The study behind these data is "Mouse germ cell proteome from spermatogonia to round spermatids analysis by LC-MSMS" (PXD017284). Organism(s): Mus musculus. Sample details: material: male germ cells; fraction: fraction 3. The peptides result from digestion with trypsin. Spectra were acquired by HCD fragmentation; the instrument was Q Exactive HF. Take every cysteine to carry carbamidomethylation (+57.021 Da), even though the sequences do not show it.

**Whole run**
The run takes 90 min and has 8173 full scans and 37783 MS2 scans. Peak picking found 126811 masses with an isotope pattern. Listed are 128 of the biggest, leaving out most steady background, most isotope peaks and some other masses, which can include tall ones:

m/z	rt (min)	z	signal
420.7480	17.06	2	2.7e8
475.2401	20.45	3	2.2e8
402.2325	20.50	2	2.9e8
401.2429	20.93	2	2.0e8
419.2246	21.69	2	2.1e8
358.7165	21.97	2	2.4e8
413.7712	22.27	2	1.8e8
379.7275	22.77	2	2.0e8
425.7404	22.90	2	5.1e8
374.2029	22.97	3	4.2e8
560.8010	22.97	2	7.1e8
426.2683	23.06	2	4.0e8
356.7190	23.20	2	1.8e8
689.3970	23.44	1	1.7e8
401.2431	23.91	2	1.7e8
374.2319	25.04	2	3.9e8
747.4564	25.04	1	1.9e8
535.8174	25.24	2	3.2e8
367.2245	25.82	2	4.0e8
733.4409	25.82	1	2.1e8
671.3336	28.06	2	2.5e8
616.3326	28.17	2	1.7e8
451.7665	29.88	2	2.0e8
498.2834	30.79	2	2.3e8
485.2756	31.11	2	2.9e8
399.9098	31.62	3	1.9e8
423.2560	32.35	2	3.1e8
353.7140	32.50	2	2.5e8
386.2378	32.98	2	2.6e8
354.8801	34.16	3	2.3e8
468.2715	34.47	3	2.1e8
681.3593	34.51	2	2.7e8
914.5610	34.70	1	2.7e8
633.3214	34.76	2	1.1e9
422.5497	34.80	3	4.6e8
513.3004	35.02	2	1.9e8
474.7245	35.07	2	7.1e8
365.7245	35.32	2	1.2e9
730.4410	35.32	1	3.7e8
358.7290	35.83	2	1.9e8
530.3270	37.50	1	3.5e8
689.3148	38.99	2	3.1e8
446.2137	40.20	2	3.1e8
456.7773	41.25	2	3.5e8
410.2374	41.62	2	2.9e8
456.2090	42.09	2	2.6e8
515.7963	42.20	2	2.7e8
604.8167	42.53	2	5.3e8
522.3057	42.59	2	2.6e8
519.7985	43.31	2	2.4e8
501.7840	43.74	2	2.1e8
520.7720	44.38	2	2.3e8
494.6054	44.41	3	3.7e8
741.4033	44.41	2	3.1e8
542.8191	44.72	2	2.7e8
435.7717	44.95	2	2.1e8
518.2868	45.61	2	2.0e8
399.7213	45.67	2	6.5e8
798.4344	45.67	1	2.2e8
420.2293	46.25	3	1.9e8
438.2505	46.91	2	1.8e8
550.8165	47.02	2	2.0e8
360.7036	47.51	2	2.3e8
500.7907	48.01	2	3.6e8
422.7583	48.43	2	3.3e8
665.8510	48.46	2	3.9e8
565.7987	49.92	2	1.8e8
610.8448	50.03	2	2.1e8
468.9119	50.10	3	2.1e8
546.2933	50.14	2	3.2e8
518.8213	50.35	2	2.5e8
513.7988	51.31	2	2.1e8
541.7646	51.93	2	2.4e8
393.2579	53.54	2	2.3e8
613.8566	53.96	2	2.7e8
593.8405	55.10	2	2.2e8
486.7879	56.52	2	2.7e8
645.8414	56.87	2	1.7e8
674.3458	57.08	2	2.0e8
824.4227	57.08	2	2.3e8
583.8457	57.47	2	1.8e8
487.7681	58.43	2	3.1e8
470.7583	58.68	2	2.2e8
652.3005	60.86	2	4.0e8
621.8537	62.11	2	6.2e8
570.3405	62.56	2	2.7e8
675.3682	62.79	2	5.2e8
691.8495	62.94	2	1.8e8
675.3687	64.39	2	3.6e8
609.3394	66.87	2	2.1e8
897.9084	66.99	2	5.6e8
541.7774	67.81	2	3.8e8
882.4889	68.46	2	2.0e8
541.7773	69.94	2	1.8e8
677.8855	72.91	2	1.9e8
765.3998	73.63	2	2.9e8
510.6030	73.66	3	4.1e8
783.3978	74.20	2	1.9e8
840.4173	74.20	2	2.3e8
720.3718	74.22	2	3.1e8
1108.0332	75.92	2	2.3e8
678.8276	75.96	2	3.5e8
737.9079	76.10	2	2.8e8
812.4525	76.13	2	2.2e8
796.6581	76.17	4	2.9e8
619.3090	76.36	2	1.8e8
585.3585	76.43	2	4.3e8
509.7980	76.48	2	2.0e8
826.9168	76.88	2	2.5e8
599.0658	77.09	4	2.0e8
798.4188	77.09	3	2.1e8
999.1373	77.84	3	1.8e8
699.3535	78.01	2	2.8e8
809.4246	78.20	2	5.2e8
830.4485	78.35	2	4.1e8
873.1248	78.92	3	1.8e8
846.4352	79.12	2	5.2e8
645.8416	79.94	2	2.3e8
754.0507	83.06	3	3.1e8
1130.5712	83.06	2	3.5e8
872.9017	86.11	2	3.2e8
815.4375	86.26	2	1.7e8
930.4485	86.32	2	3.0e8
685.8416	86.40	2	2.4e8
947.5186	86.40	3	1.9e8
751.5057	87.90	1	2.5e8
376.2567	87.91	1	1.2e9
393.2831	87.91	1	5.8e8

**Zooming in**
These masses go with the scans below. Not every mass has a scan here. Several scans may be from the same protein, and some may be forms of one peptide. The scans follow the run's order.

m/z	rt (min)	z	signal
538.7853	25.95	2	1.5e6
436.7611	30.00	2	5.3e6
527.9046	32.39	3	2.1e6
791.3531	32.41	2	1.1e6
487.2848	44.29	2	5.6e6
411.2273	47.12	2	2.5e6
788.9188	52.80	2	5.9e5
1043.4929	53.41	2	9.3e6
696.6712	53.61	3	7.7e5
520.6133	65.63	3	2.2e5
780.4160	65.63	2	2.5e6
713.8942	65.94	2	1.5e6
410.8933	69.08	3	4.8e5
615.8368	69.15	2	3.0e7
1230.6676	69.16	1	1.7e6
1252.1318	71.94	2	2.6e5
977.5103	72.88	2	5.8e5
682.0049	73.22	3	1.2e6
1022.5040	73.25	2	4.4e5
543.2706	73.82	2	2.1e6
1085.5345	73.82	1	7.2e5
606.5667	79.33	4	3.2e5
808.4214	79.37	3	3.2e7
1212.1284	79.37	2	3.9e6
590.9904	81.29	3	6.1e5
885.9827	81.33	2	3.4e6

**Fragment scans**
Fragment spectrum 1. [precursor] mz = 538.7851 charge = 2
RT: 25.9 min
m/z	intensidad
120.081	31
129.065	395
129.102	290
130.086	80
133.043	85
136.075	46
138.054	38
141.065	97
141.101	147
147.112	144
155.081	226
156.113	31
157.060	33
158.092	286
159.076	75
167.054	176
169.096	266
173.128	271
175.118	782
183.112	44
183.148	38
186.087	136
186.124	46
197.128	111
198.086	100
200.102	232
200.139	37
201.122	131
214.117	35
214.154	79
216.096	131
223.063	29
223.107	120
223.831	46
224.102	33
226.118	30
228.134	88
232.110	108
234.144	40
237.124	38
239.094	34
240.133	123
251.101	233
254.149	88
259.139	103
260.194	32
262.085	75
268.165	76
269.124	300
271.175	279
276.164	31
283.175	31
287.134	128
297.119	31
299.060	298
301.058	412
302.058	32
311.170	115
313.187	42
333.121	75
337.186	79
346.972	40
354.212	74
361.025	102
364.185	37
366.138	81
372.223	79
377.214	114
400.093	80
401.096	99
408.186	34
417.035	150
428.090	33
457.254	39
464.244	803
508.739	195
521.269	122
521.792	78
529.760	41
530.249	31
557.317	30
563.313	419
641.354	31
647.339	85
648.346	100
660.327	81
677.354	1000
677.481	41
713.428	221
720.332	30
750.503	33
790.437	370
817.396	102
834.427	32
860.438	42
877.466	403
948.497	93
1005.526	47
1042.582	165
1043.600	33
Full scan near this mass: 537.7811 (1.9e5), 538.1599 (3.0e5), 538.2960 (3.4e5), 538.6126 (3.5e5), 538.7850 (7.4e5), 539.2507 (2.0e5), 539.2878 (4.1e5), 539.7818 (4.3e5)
Annotation:
y6: 677.354
y4: 464.244
y1: 175.118
y5: 563.313
y8: 877.466
b2: 129.065
y7: 790.437
b4-H2O: 269.124
y1-NH3: 158.092
int SL-CO: 173.128
b3: 200.102
int GAS: 216.096
int SL: 201.122
b4: 287.134
y3: 377.214
y2-NH3: 259.139
int GAS-H2O: 198.086
int AS-H2O: 141.065
y9: 948.497
int LN: 228.134
y6-NH3: 660.327
int AS: 159.076
y10: 1005.526
int NV-CO: 186.124
int SL-H2O: 183.112
y8-NH3: 860.438
int LN-CO: 200.139
int NV: 214.117
y2: 276.164
ID: AGASLNVSTTR
How sure: very strong, 99%
From: Ankyrin repeat domain-containing protein 10 (Ankrd10, Q99LW0)

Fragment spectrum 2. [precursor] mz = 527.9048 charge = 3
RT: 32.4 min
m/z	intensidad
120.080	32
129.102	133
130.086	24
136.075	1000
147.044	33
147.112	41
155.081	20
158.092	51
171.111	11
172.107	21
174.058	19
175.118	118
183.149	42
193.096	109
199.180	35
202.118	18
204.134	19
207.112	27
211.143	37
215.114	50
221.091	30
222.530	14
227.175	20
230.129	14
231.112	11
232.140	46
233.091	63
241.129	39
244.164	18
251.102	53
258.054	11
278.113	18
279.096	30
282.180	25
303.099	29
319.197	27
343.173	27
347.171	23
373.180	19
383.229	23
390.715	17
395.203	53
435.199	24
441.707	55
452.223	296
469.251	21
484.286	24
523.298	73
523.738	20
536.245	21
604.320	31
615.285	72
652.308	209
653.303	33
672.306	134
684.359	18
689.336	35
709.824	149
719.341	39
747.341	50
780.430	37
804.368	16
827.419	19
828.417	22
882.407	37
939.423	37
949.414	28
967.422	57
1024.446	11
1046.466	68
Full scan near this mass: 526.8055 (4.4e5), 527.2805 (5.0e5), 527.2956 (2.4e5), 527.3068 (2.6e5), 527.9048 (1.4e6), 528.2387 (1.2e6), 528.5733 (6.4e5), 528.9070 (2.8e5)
Annotation:
imm(Y): 136.075
y4: 452.223
y12²⁺: 652.308
y13²⁺: 709.824
y6: 672.306
y1: 175.118
int GY-CO: 193.096
y5: 615.285
y10: 1046.466
b9: 967.422
y3: 395.203
a2: 251.102
y1-NH3: 158.092
y2-NH3: 215.114
b7: 747.341
y2: 232.140
a7: 719.341
a9: 939.423
int GY: 221.091
b2: 279.096
y9: 949.414
y4-NH3: 435.199
b4: 536.245
y10²⁺: 523.738
int PG: 155.081
int DSR(+14.02): 373.180
int GGY: 278.113
ID: YDSR(+14.02)PGGYGYGYGR
How sure: strong, 90%
From: RNA-binding protein 3 (Rbm3, O89086)

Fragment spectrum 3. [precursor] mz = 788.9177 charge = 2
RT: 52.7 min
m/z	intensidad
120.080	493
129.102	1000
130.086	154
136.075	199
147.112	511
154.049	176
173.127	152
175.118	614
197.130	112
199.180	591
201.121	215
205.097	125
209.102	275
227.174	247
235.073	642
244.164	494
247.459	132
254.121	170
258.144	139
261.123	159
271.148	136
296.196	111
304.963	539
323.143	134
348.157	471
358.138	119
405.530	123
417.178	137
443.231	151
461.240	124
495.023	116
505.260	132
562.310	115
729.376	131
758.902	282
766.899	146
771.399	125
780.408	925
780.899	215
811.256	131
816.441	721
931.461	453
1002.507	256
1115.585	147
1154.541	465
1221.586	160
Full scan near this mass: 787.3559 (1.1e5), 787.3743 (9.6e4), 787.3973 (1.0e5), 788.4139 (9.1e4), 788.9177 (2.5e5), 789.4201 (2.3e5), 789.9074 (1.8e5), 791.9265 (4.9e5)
Annotation:
y1-H2O: 129.102
y7: 816.441
a2: 199.180
y1: 147.112
int LSM(+15.99): 348.157
y8: 931.461
y9: 1002.507
b2: 227.174
y1-NH3: 130.086
b4-H2O: 443.231
y10: 1115.585
y2-H2O: 258.144
y4: 505.260
b4: 461.240
b3-H2O: 296.196
ID: ILSM(+15.99)LADPTITQEK isolated at M+1
How sure: very strong, 99%
From: Zinc finger protein 318 (Znf318, Q99PP2)

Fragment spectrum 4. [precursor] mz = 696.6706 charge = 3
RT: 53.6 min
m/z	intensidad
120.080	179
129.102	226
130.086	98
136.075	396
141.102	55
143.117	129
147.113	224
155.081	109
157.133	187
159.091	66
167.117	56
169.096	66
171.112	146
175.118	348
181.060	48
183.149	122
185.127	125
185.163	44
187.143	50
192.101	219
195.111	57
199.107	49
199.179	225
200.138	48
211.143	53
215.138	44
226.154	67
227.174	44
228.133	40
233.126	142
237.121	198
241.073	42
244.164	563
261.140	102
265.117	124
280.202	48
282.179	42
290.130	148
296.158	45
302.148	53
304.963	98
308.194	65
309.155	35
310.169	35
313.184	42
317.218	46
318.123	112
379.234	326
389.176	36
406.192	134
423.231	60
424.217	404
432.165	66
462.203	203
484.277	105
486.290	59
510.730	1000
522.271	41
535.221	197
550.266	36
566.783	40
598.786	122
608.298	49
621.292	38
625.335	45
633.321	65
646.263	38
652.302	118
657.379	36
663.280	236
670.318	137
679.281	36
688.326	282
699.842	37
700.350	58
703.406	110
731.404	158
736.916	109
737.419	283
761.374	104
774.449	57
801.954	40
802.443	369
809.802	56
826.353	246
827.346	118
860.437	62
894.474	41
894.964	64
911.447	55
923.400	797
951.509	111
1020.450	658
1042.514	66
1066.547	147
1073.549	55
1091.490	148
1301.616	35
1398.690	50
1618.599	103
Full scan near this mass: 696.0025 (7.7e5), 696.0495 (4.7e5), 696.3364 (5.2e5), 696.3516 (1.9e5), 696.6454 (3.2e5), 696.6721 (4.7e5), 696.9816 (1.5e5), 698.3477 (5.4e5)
Annotation:
y8²⁺: 510.730
y7: 923.400
y8: 1020.450
int PPTQ: 424.217
imm(Y): 136.075
y1: 175.118
int PPIA: 379.234
b6: 688.326
y6: 826.353
y5: 663.280
y7²⁺: 462.203
a2: 237.121
y4: 535.221
int IA-CO: 157.133
y9: 1091.490
b10: 1066.547
int TP-CO: 171.112
b6-H2O: 670.318
int IA: 185.127
b2: 265.117
int PI-CO: 183.149
y2-NH3: 318.123
int AP: 169.096
int PPI: 308.194
y12²⁺ iso1: 700.350
int PP: 195.111
int PP-CO: 167.117
int AP-CO: 141.102
y16²⁺: 911.447
int PI: 211.143
y12: 1398.690
int TP: 199.107
int TPP: 296.158
int PIA: 282.179
y5-NH3: 646.263
y12²⁺: 699.842
y11: 1301.616
ID: YTPPTQPPIAPPYQEACR isolated at M+2
How sure: very strong, 99%
From: tRNA (cytidine(32)/guanosine(34)-2'-O)-methyltransferase (Ftsj1, Q8CBC7)

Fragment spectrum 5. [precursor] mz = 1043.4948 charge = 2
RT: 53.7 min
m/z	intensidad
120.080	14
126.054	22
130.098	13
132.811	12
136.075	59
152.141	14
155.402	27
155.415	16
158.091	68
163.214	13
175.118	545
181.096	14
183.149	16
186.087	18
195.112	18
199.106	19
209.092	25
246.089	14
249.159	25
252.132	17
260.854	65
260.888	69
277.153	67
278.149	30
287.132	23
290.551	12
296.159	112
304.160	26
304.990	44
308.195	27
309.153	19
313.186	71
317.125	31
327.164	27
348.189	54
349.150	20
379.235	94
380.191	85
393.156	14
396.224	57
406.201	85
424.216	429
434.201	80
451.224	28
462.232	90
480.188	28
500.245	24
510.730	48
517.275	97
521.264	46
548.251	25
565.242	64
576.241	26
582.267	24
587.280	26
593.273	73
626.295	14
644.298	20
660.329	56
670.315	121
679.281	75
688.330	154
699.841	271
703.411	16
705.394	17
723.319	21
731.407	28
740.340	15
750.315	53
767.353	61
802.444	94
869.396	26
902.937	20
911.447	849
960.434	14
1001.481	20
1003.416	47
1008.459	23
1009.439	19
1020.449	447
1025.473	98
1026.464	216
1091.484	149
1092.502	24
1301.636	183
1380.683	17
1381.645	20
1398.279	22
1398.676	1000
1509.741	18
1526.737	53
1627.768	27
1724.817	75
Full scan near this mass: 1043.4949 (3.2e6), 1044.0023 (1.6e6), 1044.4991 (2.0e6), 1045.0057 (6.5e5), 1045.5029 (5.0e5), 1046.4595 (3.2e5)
Annotation:
y12: 1398.676
y16²⁺: 911.447
y1: 175.118
y8: 1020.449
int PPTQ: 424.216
y12²⁺: 699.841
y11: 1301.636
b6: 688.330
y9: 1091.484
b6-H2O: 670.315
int TPP: 296.159
int PPIA: 379.235
y15: 1724.817
y1-NH3: 158.091
imm(Y): 136.075
a6: 660.329
y13: 1526.737
y8-NH3: 1003.416
int TPP-H2O: 278.149
y14: 1627.768
int PPI: 308.195
int PTQ: 327.164
y16-NH3²⁺: 902.937
y12-NH3: 1381.645
int TP: 199.106
int PTQ-H2O: 309.153
int PP: 195.112
y12-H2O: 1380.683
int TP-H2O: 181.096
ID: YTPPTQPPIAPPYQEACR
How sure: strong, 90%
From: tRNA (cytidine(32)/guanosine(34)-2'-O)-methyltransferase (Ftsj1, Q8CBC7)

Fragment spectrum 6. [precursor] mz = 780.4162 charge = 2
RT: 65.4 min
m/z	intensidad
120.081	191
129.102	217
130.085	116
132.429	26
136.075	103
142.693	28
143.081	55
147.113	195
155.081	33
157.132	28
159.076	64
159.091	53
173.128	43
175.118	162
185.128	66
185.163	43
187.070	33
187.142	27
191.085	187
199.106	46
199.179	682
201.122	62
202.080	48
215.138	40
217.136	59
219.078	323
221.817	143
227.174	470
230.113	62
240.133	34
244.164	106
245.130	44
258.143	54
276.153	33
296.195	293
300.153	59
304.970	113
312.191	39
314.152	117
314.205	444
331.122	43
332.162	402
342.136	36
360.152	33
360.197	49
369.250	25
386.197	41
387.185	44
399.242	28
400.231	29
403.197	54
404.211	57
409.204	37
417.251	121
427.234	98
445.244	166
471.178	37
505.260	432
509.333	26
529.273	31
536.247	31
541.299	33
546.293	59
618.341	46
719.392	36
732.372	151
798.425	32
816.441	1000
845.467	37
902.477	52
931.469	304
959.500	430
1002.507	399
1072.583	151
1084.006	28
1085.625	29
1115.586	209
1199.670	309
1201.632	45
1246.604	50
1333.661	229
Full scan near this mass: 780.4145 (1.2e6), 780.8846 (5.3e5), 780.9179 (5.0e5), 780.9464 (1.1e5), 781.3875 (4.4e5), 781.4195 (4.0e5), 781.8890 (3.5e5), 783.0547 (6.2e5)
Annotation:
y7: 816.441
a2: 199.179
b2: 227.174
b3: 314.205
y4: 505.260
int LSM: 332.162
y9: 1002.507
int SM: 219.078
y8: 931.469
b3-H2O: 296.195
y12: 1333.661
y1-H2O: 129.102
y10: 1115.586
y1: 147.113
int SM-CO: 191.085
b4: 445.244
a4: 417.251
int LSM-H2O: 314.152
y1-NH3: 130.085
b4-H2O: 427.234
int LA: 185.128
int LS: 201.122
int TQ: 230.113
int LAD: 300.153
int ML-CO: 217.136
y3: 404.211
int SMLA: 403.197
y2-H2O: 258.143
int PT: 199.106
y5: 618.341
int ML: 245.130
y3-NH3: 387.185
int LS-CO: 173.128
y3-H2O: 386.197
int TI: 215.138
int PTI: 312.191
y6: 719.392
int AD: 187.070
y2: 276.153
int PTITQ: 541.299
y7-H2O: 798.425
int LA-CO: 157.132
int TI-CO: 187.142
ID: ILSMLADPTITQEK
How sure: very strong, 99%
From: Zinc finger protein 318 (Znf318, Q99PP2)
Probably co-isolated: SANSELGGIWSVGQR, 2+, precursor 780.89. Ions: b2 159.076, y1 175.118, b4 360.152, y3 360.197, y5 546.293, y6 732.372, y8 902.477, y9 959.500, y10 1072.583, y11 1201.632

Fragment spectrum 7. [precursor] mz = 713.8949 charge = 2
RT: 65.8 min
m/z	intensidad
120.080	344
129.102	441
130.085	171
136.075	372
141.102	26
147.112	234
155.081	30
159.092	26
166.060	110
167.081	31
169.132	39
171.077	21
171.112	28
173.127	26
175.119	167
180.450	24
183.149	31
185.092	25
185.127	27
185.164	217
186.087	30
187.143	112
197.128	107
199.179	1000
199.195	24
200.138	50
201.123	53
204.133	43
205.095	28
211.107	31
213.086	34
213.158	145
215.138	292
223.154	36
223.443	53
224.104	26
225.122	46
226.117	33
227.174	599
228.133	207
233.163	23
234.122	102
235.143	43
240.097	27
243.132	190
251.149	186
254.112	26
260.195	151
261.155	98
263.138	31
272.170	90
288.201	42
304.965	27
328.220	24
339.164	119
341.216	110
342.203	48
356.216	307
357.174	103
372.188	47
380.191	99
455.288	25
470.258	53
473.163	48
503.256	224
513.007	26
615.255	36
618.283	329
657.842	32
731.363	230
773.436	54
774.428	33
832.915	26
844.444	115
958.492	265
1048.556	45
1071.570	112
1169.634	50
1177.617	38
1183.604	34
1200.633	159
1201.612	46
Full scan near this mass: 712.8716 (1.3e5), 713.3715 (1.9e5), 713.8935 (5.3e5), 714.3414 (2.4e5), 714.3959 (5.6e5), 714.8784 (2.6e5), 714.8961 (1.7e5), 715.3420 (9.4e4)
Annotation:
a2: 199.179
b2: 227.174
y1-H2O: 129.102
y5: 618.283
b3: 356.216
int IE-CO: 215.138
y8: 958.492
y1: 147.112
y6: 731.363
y4: 503.256
int IN: 228.133
int IE: 243.132
y1-NH3: 130.085
y10: 1200.633
y7: 844.444
y9: 1071.570
int INL: 341.216
y6-H2O²⁺: 357.174
y2: 261.155
int IEIN: 470.258
int IN-CO: 200.138
int LID: 342.203
y3-NH3: 372.188
int IE-H2O: 225.122
y10-NH3: 1183.604
a3: 328.220
ID: LIEINLIDNQNK
How sure: very strong, 99%
From: Zinc finger protein 318 (Znf318, Q99PP2)

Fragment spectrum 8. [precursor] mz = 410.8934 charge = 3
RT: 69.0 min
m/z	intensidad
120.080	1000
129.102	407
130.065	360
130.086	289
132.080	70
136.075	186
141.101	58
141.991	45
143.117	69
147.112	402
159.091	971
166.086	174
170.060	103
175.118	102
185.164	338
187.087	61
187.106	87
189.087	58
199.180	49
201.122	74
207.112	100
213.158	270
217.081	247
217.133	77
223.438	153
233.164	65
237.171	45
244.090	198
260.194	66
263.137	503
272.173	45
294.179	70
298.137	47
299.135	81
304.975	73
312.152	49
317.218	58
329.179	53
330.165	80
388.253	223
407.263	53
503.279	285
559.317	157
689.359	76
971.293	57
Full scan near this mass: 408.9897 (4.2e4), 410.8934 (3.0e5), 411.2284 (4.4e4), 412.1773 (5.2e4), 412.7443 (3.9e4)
Annotation:
imm(W): 159.091
y1-H2O: 129.102
y1: 147.112
a2: 185.164
y1-NH3: 130.086
y5: 503.279
b2: 213.158
y4: 388.253
int DAG: 244.090
int SEL: 330.165
y6: 689.359
y2: 260.194
y3: 317.218
int SEL-H2O: 312.152
ID: LVSELWDAGIK
How sure: very strong, 99%
From: Histidine--tRNA ligase, cytoplasmic (Hars1, Q61035)

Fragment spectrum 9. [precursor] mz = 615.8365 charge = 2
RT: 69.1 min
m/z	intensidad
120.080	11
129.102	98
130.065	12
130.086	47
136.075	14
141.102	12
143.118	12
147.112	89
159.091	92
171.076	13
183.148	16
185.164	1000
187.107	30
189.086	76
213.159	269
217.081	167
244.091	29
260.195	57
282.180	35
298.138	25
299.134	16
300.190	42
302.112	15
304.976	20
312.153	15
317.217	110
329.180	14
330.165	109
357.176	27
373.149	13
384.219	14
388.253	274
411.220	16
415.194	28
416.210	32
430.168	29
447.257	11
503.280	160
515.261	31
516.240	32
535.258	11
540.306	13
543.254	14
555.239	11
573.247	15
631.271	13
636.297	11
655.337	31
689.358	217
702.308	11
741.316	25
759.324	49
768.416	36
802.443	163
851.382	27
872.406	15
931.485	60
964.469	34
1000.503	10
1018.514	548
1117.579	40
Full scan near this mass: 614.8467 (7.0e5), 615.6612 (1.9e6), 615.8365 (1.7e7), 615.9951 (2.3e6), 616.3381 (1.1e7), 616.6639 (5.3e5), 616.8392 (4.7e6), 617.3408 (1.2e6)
The same neutral mass as scan 8, at another charge and at about the same time. Shared peaks include scan 8's b2, y1, y2, y3, y4, y5 and y6.
Annotation:
a2: 185.164
y9: 1018.514
y4: 388.253
b2: 213.159
y6: 689.358
int SE: 217.081
y7: 802.443
y5: 503.280
y3: 317.217
int SEL: 330.165
y1-H2O: 129.102
imm(W): 159.091
y1: 147.112
int SE-CO: 189.086
y8: 931.485
y2: 260.195
y1-NH3: 130.086
b3: 300.190
y10: 1117.579
b3-H2O: 282.180
int SELW: 516.240
int VS: 187.107
int DAG: 244.091
int WDAG: 430.168
int LWD: 415.194
int DAGI: 357.176
b4-H2O: 411.220
int WD: 302.112
int SEL-H2O: 312.153
int WDA: 373.149
y9-H2O: 1000.503
ID: LVSELWDAGIK
How sure: very strong, 99%
From: Histidine--tRNA ligase, cytoplasmic (Hars1, Q61035)

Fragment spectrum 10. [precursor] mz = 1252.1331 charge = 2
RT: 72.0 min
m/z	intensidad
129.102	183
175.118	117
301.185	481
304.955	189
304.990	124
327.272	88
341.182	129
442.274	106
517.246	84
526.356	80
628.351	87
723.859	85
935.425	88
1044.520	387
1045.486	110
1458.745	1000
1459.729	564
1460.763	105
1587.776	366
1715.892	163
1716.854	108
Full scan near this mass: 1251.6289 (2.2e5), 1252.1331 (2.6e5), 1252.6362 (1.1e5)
Annotation:
y12: 1458.745
b10: 1044.520
y13: 1587.776
y14: 1715.892
b4-H2O: 341.182
y1: 175.118
y4: 442.274
y5: 628.351
ID: GTTVEADLKEPQSNLYQWGPLR isolated at M+1
How sure: strong, 90%
From: Zinc finger protein 318 (Znf318, Q99PP2)

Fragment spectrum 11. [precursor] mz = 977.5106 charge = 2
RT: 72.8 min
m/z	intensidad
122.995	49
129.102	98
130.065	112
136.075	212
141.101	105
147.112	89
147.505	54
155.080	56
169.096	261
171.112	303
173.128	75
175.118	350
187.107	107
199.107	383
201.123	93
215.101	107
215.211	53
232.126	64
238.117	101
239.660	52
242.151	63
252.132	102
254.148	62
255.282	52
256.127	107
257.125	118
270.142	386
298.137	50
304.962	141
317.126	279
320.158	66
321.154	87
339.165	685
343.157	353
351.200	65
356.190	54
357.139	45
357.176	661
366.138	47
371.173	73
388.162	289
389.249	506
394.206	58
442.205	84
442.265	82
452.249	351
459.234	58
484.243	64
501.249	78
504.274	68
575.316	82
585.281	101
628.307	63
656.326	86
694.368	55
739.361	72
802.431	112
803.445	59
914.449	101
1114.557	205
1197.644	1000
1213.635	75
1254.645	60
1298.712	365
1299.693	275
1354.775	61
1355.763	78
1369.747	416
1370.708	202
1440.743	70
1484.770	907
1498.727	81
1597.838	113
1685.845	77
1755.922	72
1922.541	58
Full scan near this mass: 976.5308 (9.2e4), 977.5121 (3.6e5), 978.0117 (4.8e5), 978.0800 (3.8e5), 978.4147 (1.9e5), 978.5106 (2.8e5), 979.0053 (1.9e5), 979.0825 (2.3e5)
Annotation:
y11: 1197.644
y14: 1484.770
b4-H2O: 339.165
b4: 357.176
y3: 389.249
y13: 1369.747
b3: 270.142
b2: 199.107
y12: 1298.712
b5-H2O: 452.249
y1: 175.118
a2: 171.112
int PA: 169.096
y15: 1597.838
y7: 802.431
int PAS: 256.127
int PA-CO: 141.101
b3-H2O: 252.132
b6: 585.281
int PAS-H2O: 238.117
int SI: 201.123
b7: 656.326
y5: 575.316
int SI-CO: 173.128
b8-H2O: 739.361
y17: 1755.922
y4: 504.274
a3: 242.151
ID: TPASIN(+0.98)ATPANINLADLTR
How sure: very strong, 99%
From: Transcription elongation factor SPT6 (Supt6h, Q62383)

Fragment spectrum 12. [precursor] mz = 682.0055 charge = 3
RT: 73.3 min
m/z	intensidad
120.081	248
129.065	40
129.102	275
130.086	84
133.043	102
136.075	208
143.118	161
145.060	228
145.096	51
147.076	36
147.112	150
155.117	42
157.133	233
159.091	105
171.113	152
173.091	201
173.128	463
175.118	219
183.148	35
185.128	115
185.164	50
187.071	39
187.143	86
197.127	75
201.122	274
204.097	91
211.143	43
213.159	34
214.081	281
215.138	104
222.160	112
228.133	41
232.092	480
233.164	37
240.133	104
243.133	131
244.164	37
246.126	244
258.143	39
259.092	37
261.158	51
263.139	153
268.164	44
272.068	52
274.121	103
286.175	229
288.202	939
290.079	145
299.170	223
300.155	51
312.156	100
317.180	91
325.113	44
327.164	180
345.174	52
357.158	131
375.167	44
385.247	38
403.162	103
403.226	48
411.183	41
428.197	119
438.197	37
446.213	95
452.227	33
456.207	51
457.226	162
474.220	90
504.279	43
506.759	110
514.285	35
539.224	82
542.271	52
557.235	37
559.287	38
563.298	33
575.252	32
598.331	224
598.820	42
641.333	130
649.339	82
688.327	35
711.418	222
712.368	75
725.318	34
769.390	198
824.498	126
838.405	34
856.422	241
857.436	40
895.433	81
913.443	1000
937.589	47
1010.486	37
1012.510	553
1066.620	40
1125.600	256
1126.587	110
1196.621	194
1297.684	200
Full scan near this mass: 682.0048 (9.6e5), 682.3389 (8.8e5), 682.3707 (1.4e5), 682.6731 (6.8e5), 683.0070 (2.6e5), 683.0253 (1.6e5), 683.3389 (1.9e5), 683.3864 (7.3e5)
Annotation:
y9: 913.443
y2: 288.202
y10: 1012.510
b3: 232.092
int SL-CO: 173.128
b3-H2O: 214.081
int SL: 201.122
y11: 1125.600
int CI-CO: 246.126
y8: 856.422
int AL-CO: 157.133
int ITA: 286.175
b2: 145.060
y1: 175.118
int TA: 173.091
y13: 1297.684
y7: 769.390
y12: 1196.621
b4-H2O: 327.164
y9²⁺: 457.226
int EC: 290.079
int CIT-H2O: 357.158
int LE: 243.133
y5: 641.333
int AL: 185.128
y10²⁺: 506.759
int GSL-H2O: 240.133
int IT: 215.138
int LEC: 403.162
int CI: 274.121
imm(C(cam)): 133.043
a3: 204.097
a4: 317.180
b5: 474.220
int IT-CO: 187.143
y13²⁺: 649.339
y9-H2O: 895.433
y6: 712.368
int IT-H2O: 197.127
b4: 345.174
int EC-H2O: 272.068
int TA-CO: 145.096
b5-H2O: 456.207
int LV-CO: 185.164
y3: 403.226
int ITA-H2O: 268.164
int CIT: 375.167
y4: 504.279
y12²⁺: 598.820
int GA: 129.065
int GSL: 258.143
y8-H2O: 838.405
int LV: 213.159
y11²⁺: 563.298
ID: SGSLECITALVGSGAHTDLR
How sure: very strong, 99%
From: Ankyrin repeat domain-containing protein 10 (Ankrd10, Q99LW0)

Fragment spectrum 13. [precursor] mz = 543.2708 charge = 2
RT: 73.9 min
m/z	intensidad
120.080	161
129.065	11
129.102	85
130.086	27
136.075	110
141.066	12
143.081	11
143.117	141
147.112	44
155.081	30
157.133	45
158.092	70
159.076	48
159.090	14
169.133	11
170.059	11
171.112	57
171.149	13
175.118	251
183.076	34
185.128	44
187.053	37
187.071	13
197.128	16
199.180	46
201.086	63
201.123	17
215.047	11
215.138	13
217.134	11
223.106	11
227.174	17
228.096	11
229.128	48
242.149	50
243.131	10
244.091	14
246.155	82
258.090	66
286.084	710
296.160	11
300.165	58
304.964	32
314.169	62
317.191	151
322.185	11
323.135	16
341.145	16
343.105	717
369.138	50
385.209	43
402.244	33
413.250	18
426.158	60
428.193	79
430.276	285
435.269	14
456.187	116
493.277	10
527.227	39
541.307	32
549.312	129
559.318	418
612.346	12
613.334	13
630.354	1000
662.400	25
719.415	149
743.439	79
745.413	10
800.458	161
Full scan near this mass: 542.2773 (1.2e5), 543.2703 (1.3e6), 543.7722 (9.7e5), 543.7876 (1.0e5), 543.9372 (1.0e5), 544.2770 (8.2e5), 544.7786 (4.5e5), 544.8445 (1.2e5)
Annotation:
y5: 559.318
y4: 430.276
y1: 175.118
y1-NH3: 158.092
b4: 527.227
y5-H2O: 541.307
y4-NH3: 413.250
b3-H2O: 323.135
b3: 341.145
b2: 244.091
imm(W): 159.090
ID: ENPWEAALR
How sure: strong, 95%
From: Dematin actin binding protein (Dmtn, A0A2I3BRR1)

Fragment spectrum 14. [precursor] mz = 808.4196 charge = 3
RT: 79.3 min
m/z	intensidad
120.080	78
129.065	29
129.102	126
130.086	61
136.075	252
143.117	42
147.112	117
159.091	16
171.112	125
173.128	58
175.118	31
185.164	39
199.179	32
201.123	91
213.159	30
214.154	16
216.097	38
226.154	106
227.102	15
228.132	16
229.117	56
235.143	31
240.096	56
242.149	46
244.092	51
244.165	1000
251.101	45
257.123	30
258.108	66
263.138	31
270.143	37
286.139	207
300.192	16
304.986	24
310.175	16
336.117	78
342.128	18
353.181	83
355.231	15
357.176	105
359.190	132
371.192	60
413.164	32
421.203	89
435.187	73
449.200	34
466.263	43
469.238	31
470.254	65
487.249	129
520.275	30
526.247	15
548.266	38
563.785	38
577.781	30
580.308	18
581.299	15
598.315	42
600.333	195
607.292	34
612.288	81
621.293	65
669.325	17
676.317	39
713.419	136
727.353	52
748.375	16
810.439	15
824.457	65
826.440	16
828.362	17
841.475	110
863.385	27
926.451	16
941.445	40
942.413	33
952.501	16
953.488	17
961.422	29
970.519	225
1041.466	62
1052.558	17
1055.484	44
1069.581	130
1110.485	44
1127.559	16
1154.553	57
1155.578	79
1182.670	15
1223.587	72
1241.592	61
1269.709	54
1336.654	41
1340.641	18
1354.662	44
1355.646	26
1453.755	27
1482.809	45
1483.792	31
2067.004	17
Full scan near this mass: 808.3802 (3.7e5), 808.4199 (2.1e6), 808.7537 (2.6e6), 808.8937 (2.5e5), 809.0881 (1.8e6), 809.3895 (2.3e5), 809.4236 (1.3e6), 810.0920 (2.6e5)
Annotation:
y2: 244.165
imm(Y): 136.075
y8: 970.519
b3: 286.139
y5: 600.333
y6: 713.419
y3: 359.190
y9: 1069.581
y4: 487.249
y1-H2O: 129.102
b2: 171.112
y1: 147.112
y7: 841.475
y2-H2O: 226.154
int VEQ: 357.176
int SL: 201.123
a4: 421.203
int EQL-H2O: 353.181
b12-H2O²⁺: 612.288
y21²⁺: 1155.578
int GDY: 336.117
int GDYV: 435.187
b12-H2O: 1223.587
int EQ: 258.108
y7-NH3: 824.457
b12²⁺: 621.293
b12: 1241.592
y1-NH3: 130.086
int EQL: 371.192
int SL-CO: 173.128
b11: 1154.553
int EQ-H2O: 240.096
int VE: 229.117
y11: 1269.709
int QD: 244.092
int QL: 242.149
y14: 1482.809
b10: 1055.484
b13: 1354.662
a2: 143.117
b13-H2O: 1336.654
b8: 941.445
int LV-CO: 185.164
b5: 548.266
int QD-CO: 216.097
b4: 449.200
int YV: 263.138
int YV-CO: 235.143
y4-H2O: 469.238
int QQ: 257.123
b11²⁺: 577.781
int LV: 213.159
a5: 520.275
b13-NH3²⁺: 669.325
y9-NH3: 1052.558
y8-NH3: 953.488
int VQ: 228.132
int QL-CO: 214.154
y8-H2O: 952.501
int VSL: 300.192
y15²⁺: 810.439
int QLL: 355.231
y10: 1182.670
ID: IGDYVQQHGGVSLVEQLLQDPK
How sure: very strong, 99%
From: Histidine--tRNA ligase, cytoplasmic (Hars1, Q61035)

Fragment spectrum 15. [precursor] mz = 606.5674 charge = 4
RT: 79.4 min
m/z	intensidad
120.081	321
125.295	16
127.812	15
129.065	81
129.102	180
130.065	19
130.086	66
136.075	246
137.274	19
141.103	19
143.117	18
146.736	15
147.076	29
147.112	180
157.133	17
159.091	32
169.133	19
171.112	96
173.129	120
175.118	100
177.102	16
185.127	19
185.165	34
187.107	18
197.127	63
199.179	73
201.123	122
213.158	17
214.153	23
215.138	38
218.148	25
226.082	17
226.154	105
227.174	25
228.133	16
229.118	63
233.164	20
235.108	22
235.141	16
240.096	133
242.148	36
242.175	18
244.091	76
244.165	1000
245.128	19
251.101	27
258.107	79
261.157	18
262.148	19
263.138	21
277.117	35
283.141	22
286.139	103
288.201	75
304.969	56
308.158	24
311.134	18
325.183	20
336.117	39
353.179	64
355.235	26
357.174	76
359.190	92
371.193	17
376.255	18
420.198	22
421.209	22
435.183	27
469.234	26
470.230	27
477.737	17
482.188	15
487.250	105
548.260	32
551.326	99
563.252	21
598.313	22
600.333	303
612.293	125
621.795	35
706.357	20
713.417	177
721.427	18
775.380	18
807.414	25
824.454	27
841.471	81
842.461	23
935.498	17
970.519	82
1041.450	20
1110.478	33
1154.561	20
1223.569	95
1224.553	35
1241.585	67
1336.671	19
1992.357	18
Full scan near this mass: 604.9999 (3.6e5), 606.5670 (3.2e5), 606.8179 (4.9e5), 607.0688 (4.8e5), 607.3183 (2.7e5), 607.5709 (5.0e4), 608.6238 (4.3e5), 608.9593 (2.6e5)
Same neutral mass as scan 14, at another charge and at about the same time. Shared peaks include that scan's y1, y2, y3, y4, y5, y6, y7 and y8.
Annotation:
y2: 244.165
y5: 600.333
imm(Y): 136.075
y1-H2O: 129.102
y1: 147.112
y6: 713.417
int EQ-H2O: 240.096
b12-H2O²⁺: 612.293
int SL: 201.123
int SL-CO: 173.129
y2-H2O: 226.154
y4: 487.250
b3: 286.139
b2: 171.112
b12-H2O: 1223.569
y3: 359.190
y8: 970.519
y7: 841.471
int EQ: 258.107
int QD: 244.091
int VEQ: 357.174
int LL-CO: 199.179
b12: 1241.585
y1-NH3: 130.086
int EQL-H2O: 353.179
int VE: 229.118
int GDY: 336.117
int QL: 242.148
b12-NH3: 1224.553
int LV-CO: 185.165
y7-NH3: 824.454
int GDYV: 435.183
y4-H2O: 469.234
int QLL: 355.235
int LL: 227.174
int QL-CO: 214.153
int YV: 263.138
b11: 1154.561
int VS: 187.107
a2: 143.117
int EQL: 371.193
int LV: 213.158
int YV-CO: 235.141
int VQ: 228.133
ID: IGDYVQQHGGVSLVEQLLQDPK
How sure: very strong, 99%
From: Histidine--tRNA ligase, cytoplasmic (Hars1, Q61035)

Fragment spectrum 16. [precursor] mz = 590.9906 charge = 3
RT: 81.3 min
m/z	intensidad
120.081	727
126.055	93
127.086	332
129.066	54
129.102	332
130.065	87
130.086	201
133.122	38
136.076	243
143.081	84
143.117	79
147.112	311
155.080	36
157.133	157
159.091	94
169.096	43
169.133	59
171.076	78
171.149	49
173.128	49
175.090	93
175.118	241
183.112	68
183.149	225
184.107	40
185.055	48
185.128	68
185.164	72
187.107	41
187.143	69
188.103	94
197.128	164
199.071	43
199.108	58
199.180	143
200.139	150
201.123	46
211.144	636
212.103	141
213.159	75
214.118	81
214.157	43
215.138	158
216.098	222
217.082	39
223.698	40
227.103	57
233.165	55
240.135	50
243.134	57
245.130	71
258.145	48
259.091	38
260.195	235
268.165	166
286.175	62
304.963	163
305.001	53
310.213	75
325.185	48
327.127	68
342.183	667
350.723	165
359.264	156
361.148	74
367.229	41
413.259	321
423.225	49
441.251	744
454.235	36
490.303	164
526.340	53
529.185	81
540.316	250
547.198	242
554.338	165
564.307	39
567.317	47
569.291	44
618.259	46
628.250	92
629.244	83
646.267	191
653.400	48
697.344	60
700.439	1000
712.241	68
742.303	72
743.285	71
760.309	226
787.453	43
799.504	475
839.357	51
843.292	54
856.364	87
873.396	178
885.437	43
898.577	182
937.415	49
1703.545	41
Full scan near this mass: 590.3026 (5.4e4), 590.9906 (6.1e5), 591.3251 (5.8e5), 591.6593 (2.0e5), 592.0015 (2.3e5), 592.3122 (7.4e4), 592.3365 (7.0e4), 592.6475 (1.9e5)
Annotation:
y6: 700.439
int VPLM: 441.251
int PLM: 342.183
y7: 799.504
y1-H2O: 129.102
y1: 147.112
b5: 547.198
y2: 260.195
b7: 760.309
b2: 216.098
y1-NH3: 130.086
b6: 646.267
y8: 898.577
b8: 873.396
int PLMVI: 554.338
y6²⁺: 350.723
y4: 490.303
y3: 359.264
a2: 188.103
b6-H2O: 628.250
b8-NH3: 856.364
b6-NH3: 629.244
b5-H2O: 529.185
int VPL: 310.213
b7-H2O: 742.303
b7-NH3: 743.285
b3-H2O: 327.127
b2-NH3: 199.071
ID: NTESDVNLVVPLMVIK
How sure: very strong, 99%
From: Cap-specific mRNA (nucleoside-2'-O-)-methyltransferase 1 (Cmtr1, Q9DBC3)

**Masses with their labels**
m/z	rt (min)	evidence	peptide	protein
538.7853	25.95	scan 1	AGASLNVSTTR	Ankrd10
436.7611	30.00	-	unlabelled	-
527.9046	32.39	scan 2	YDSR(+14.02)PGGYGYGYGR	Rbm3
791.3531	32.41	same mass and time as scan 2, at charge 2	YDSR(+14.02)PGGYGYGYGR	Rbm3
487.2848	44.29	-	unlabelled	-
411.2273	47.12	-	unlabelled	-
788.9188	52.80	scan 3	ILSM(+15.99)LADPTITQEK isolated at M+1	Znf318
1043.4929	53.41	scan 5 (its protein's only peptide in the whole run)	YTPPTQPPIAPPYQEACR	Ftsj1 (rests on one peptide)
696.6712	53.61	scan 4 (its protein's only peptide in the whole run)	YTPPTQPPIAPPYQEACR isolated at M+2	Ftsj1 (rests on one peptide)
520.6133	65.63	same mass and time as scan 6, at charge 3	ILSMLADPTITQEK	Znf318
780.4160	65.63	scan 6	ILSMLADPTITQEK	Znf318
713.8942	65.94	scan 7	LIEINLIDNQNK	Znf318
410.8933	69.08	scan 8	LVSELWDAGIK	Hars1
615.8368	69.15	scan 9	LVSELWDAGIK	Hars1
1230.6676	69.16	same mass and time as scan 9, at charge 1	LVSELWDAGIK	Hars1
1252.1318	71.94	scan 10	GTTVEADLKEPQSNLYQWGPLR isolated at M+1	Znf318
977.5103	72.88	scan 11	TPASIN(+0.98)ATPANINLADLTR	Supt6h
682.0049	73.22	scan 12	SGSLECITALVGSGAHTDLR	Ankrd10
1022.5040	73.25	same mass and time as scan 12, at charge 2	SGSLECITALVGSGAHTDLR	Ankrd10
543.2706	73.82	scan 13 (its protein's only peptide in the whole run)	ENPWEAALR	Dmtn (rests on one peptide)
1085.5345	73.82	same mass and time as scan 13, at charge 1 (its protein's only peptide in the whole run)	ENPWEAALR	Dmtn (rests on one peptide)
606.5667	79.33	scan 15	IGDYVQQHGGVSLVEQLLQDPK	Hars1
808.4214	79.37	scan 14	IGDYVQQHGGVSLVEQLLQDPK	Hars1
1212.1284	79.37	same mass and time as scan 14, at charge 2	IGDYVQQHGGVSLVEQLLQDPK	Hars1
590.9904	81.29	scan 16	NTESDVNLVVPLMVIK	Cmtr1
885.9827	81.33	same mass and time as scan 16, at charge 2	NTESDVNLVVPLMVIK	Cmtr1

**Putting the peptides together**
- Scans 1 and 12: 2 peptides of Ankyrin repeat domain-containing protein 10 (Ankrd10, Q99LW0). These scans cover residues 79-89 and 134-153 of its 415 residues.
- Scans 3, 6, 7 and 10: 3 peptides of Zinc finger protein 318 (Znf318, Q99PP2). These scans cover residues 469-490, 540-553 and 1776-1787 of its 2237 residues.
- Scans 8, 9, 14 and 15: 2 peptides of Histidine--tRNA ligase, cytoplasmic (Hars1, Q61035). These scans cover residues 267-288 and 427-437 of its 509 residues.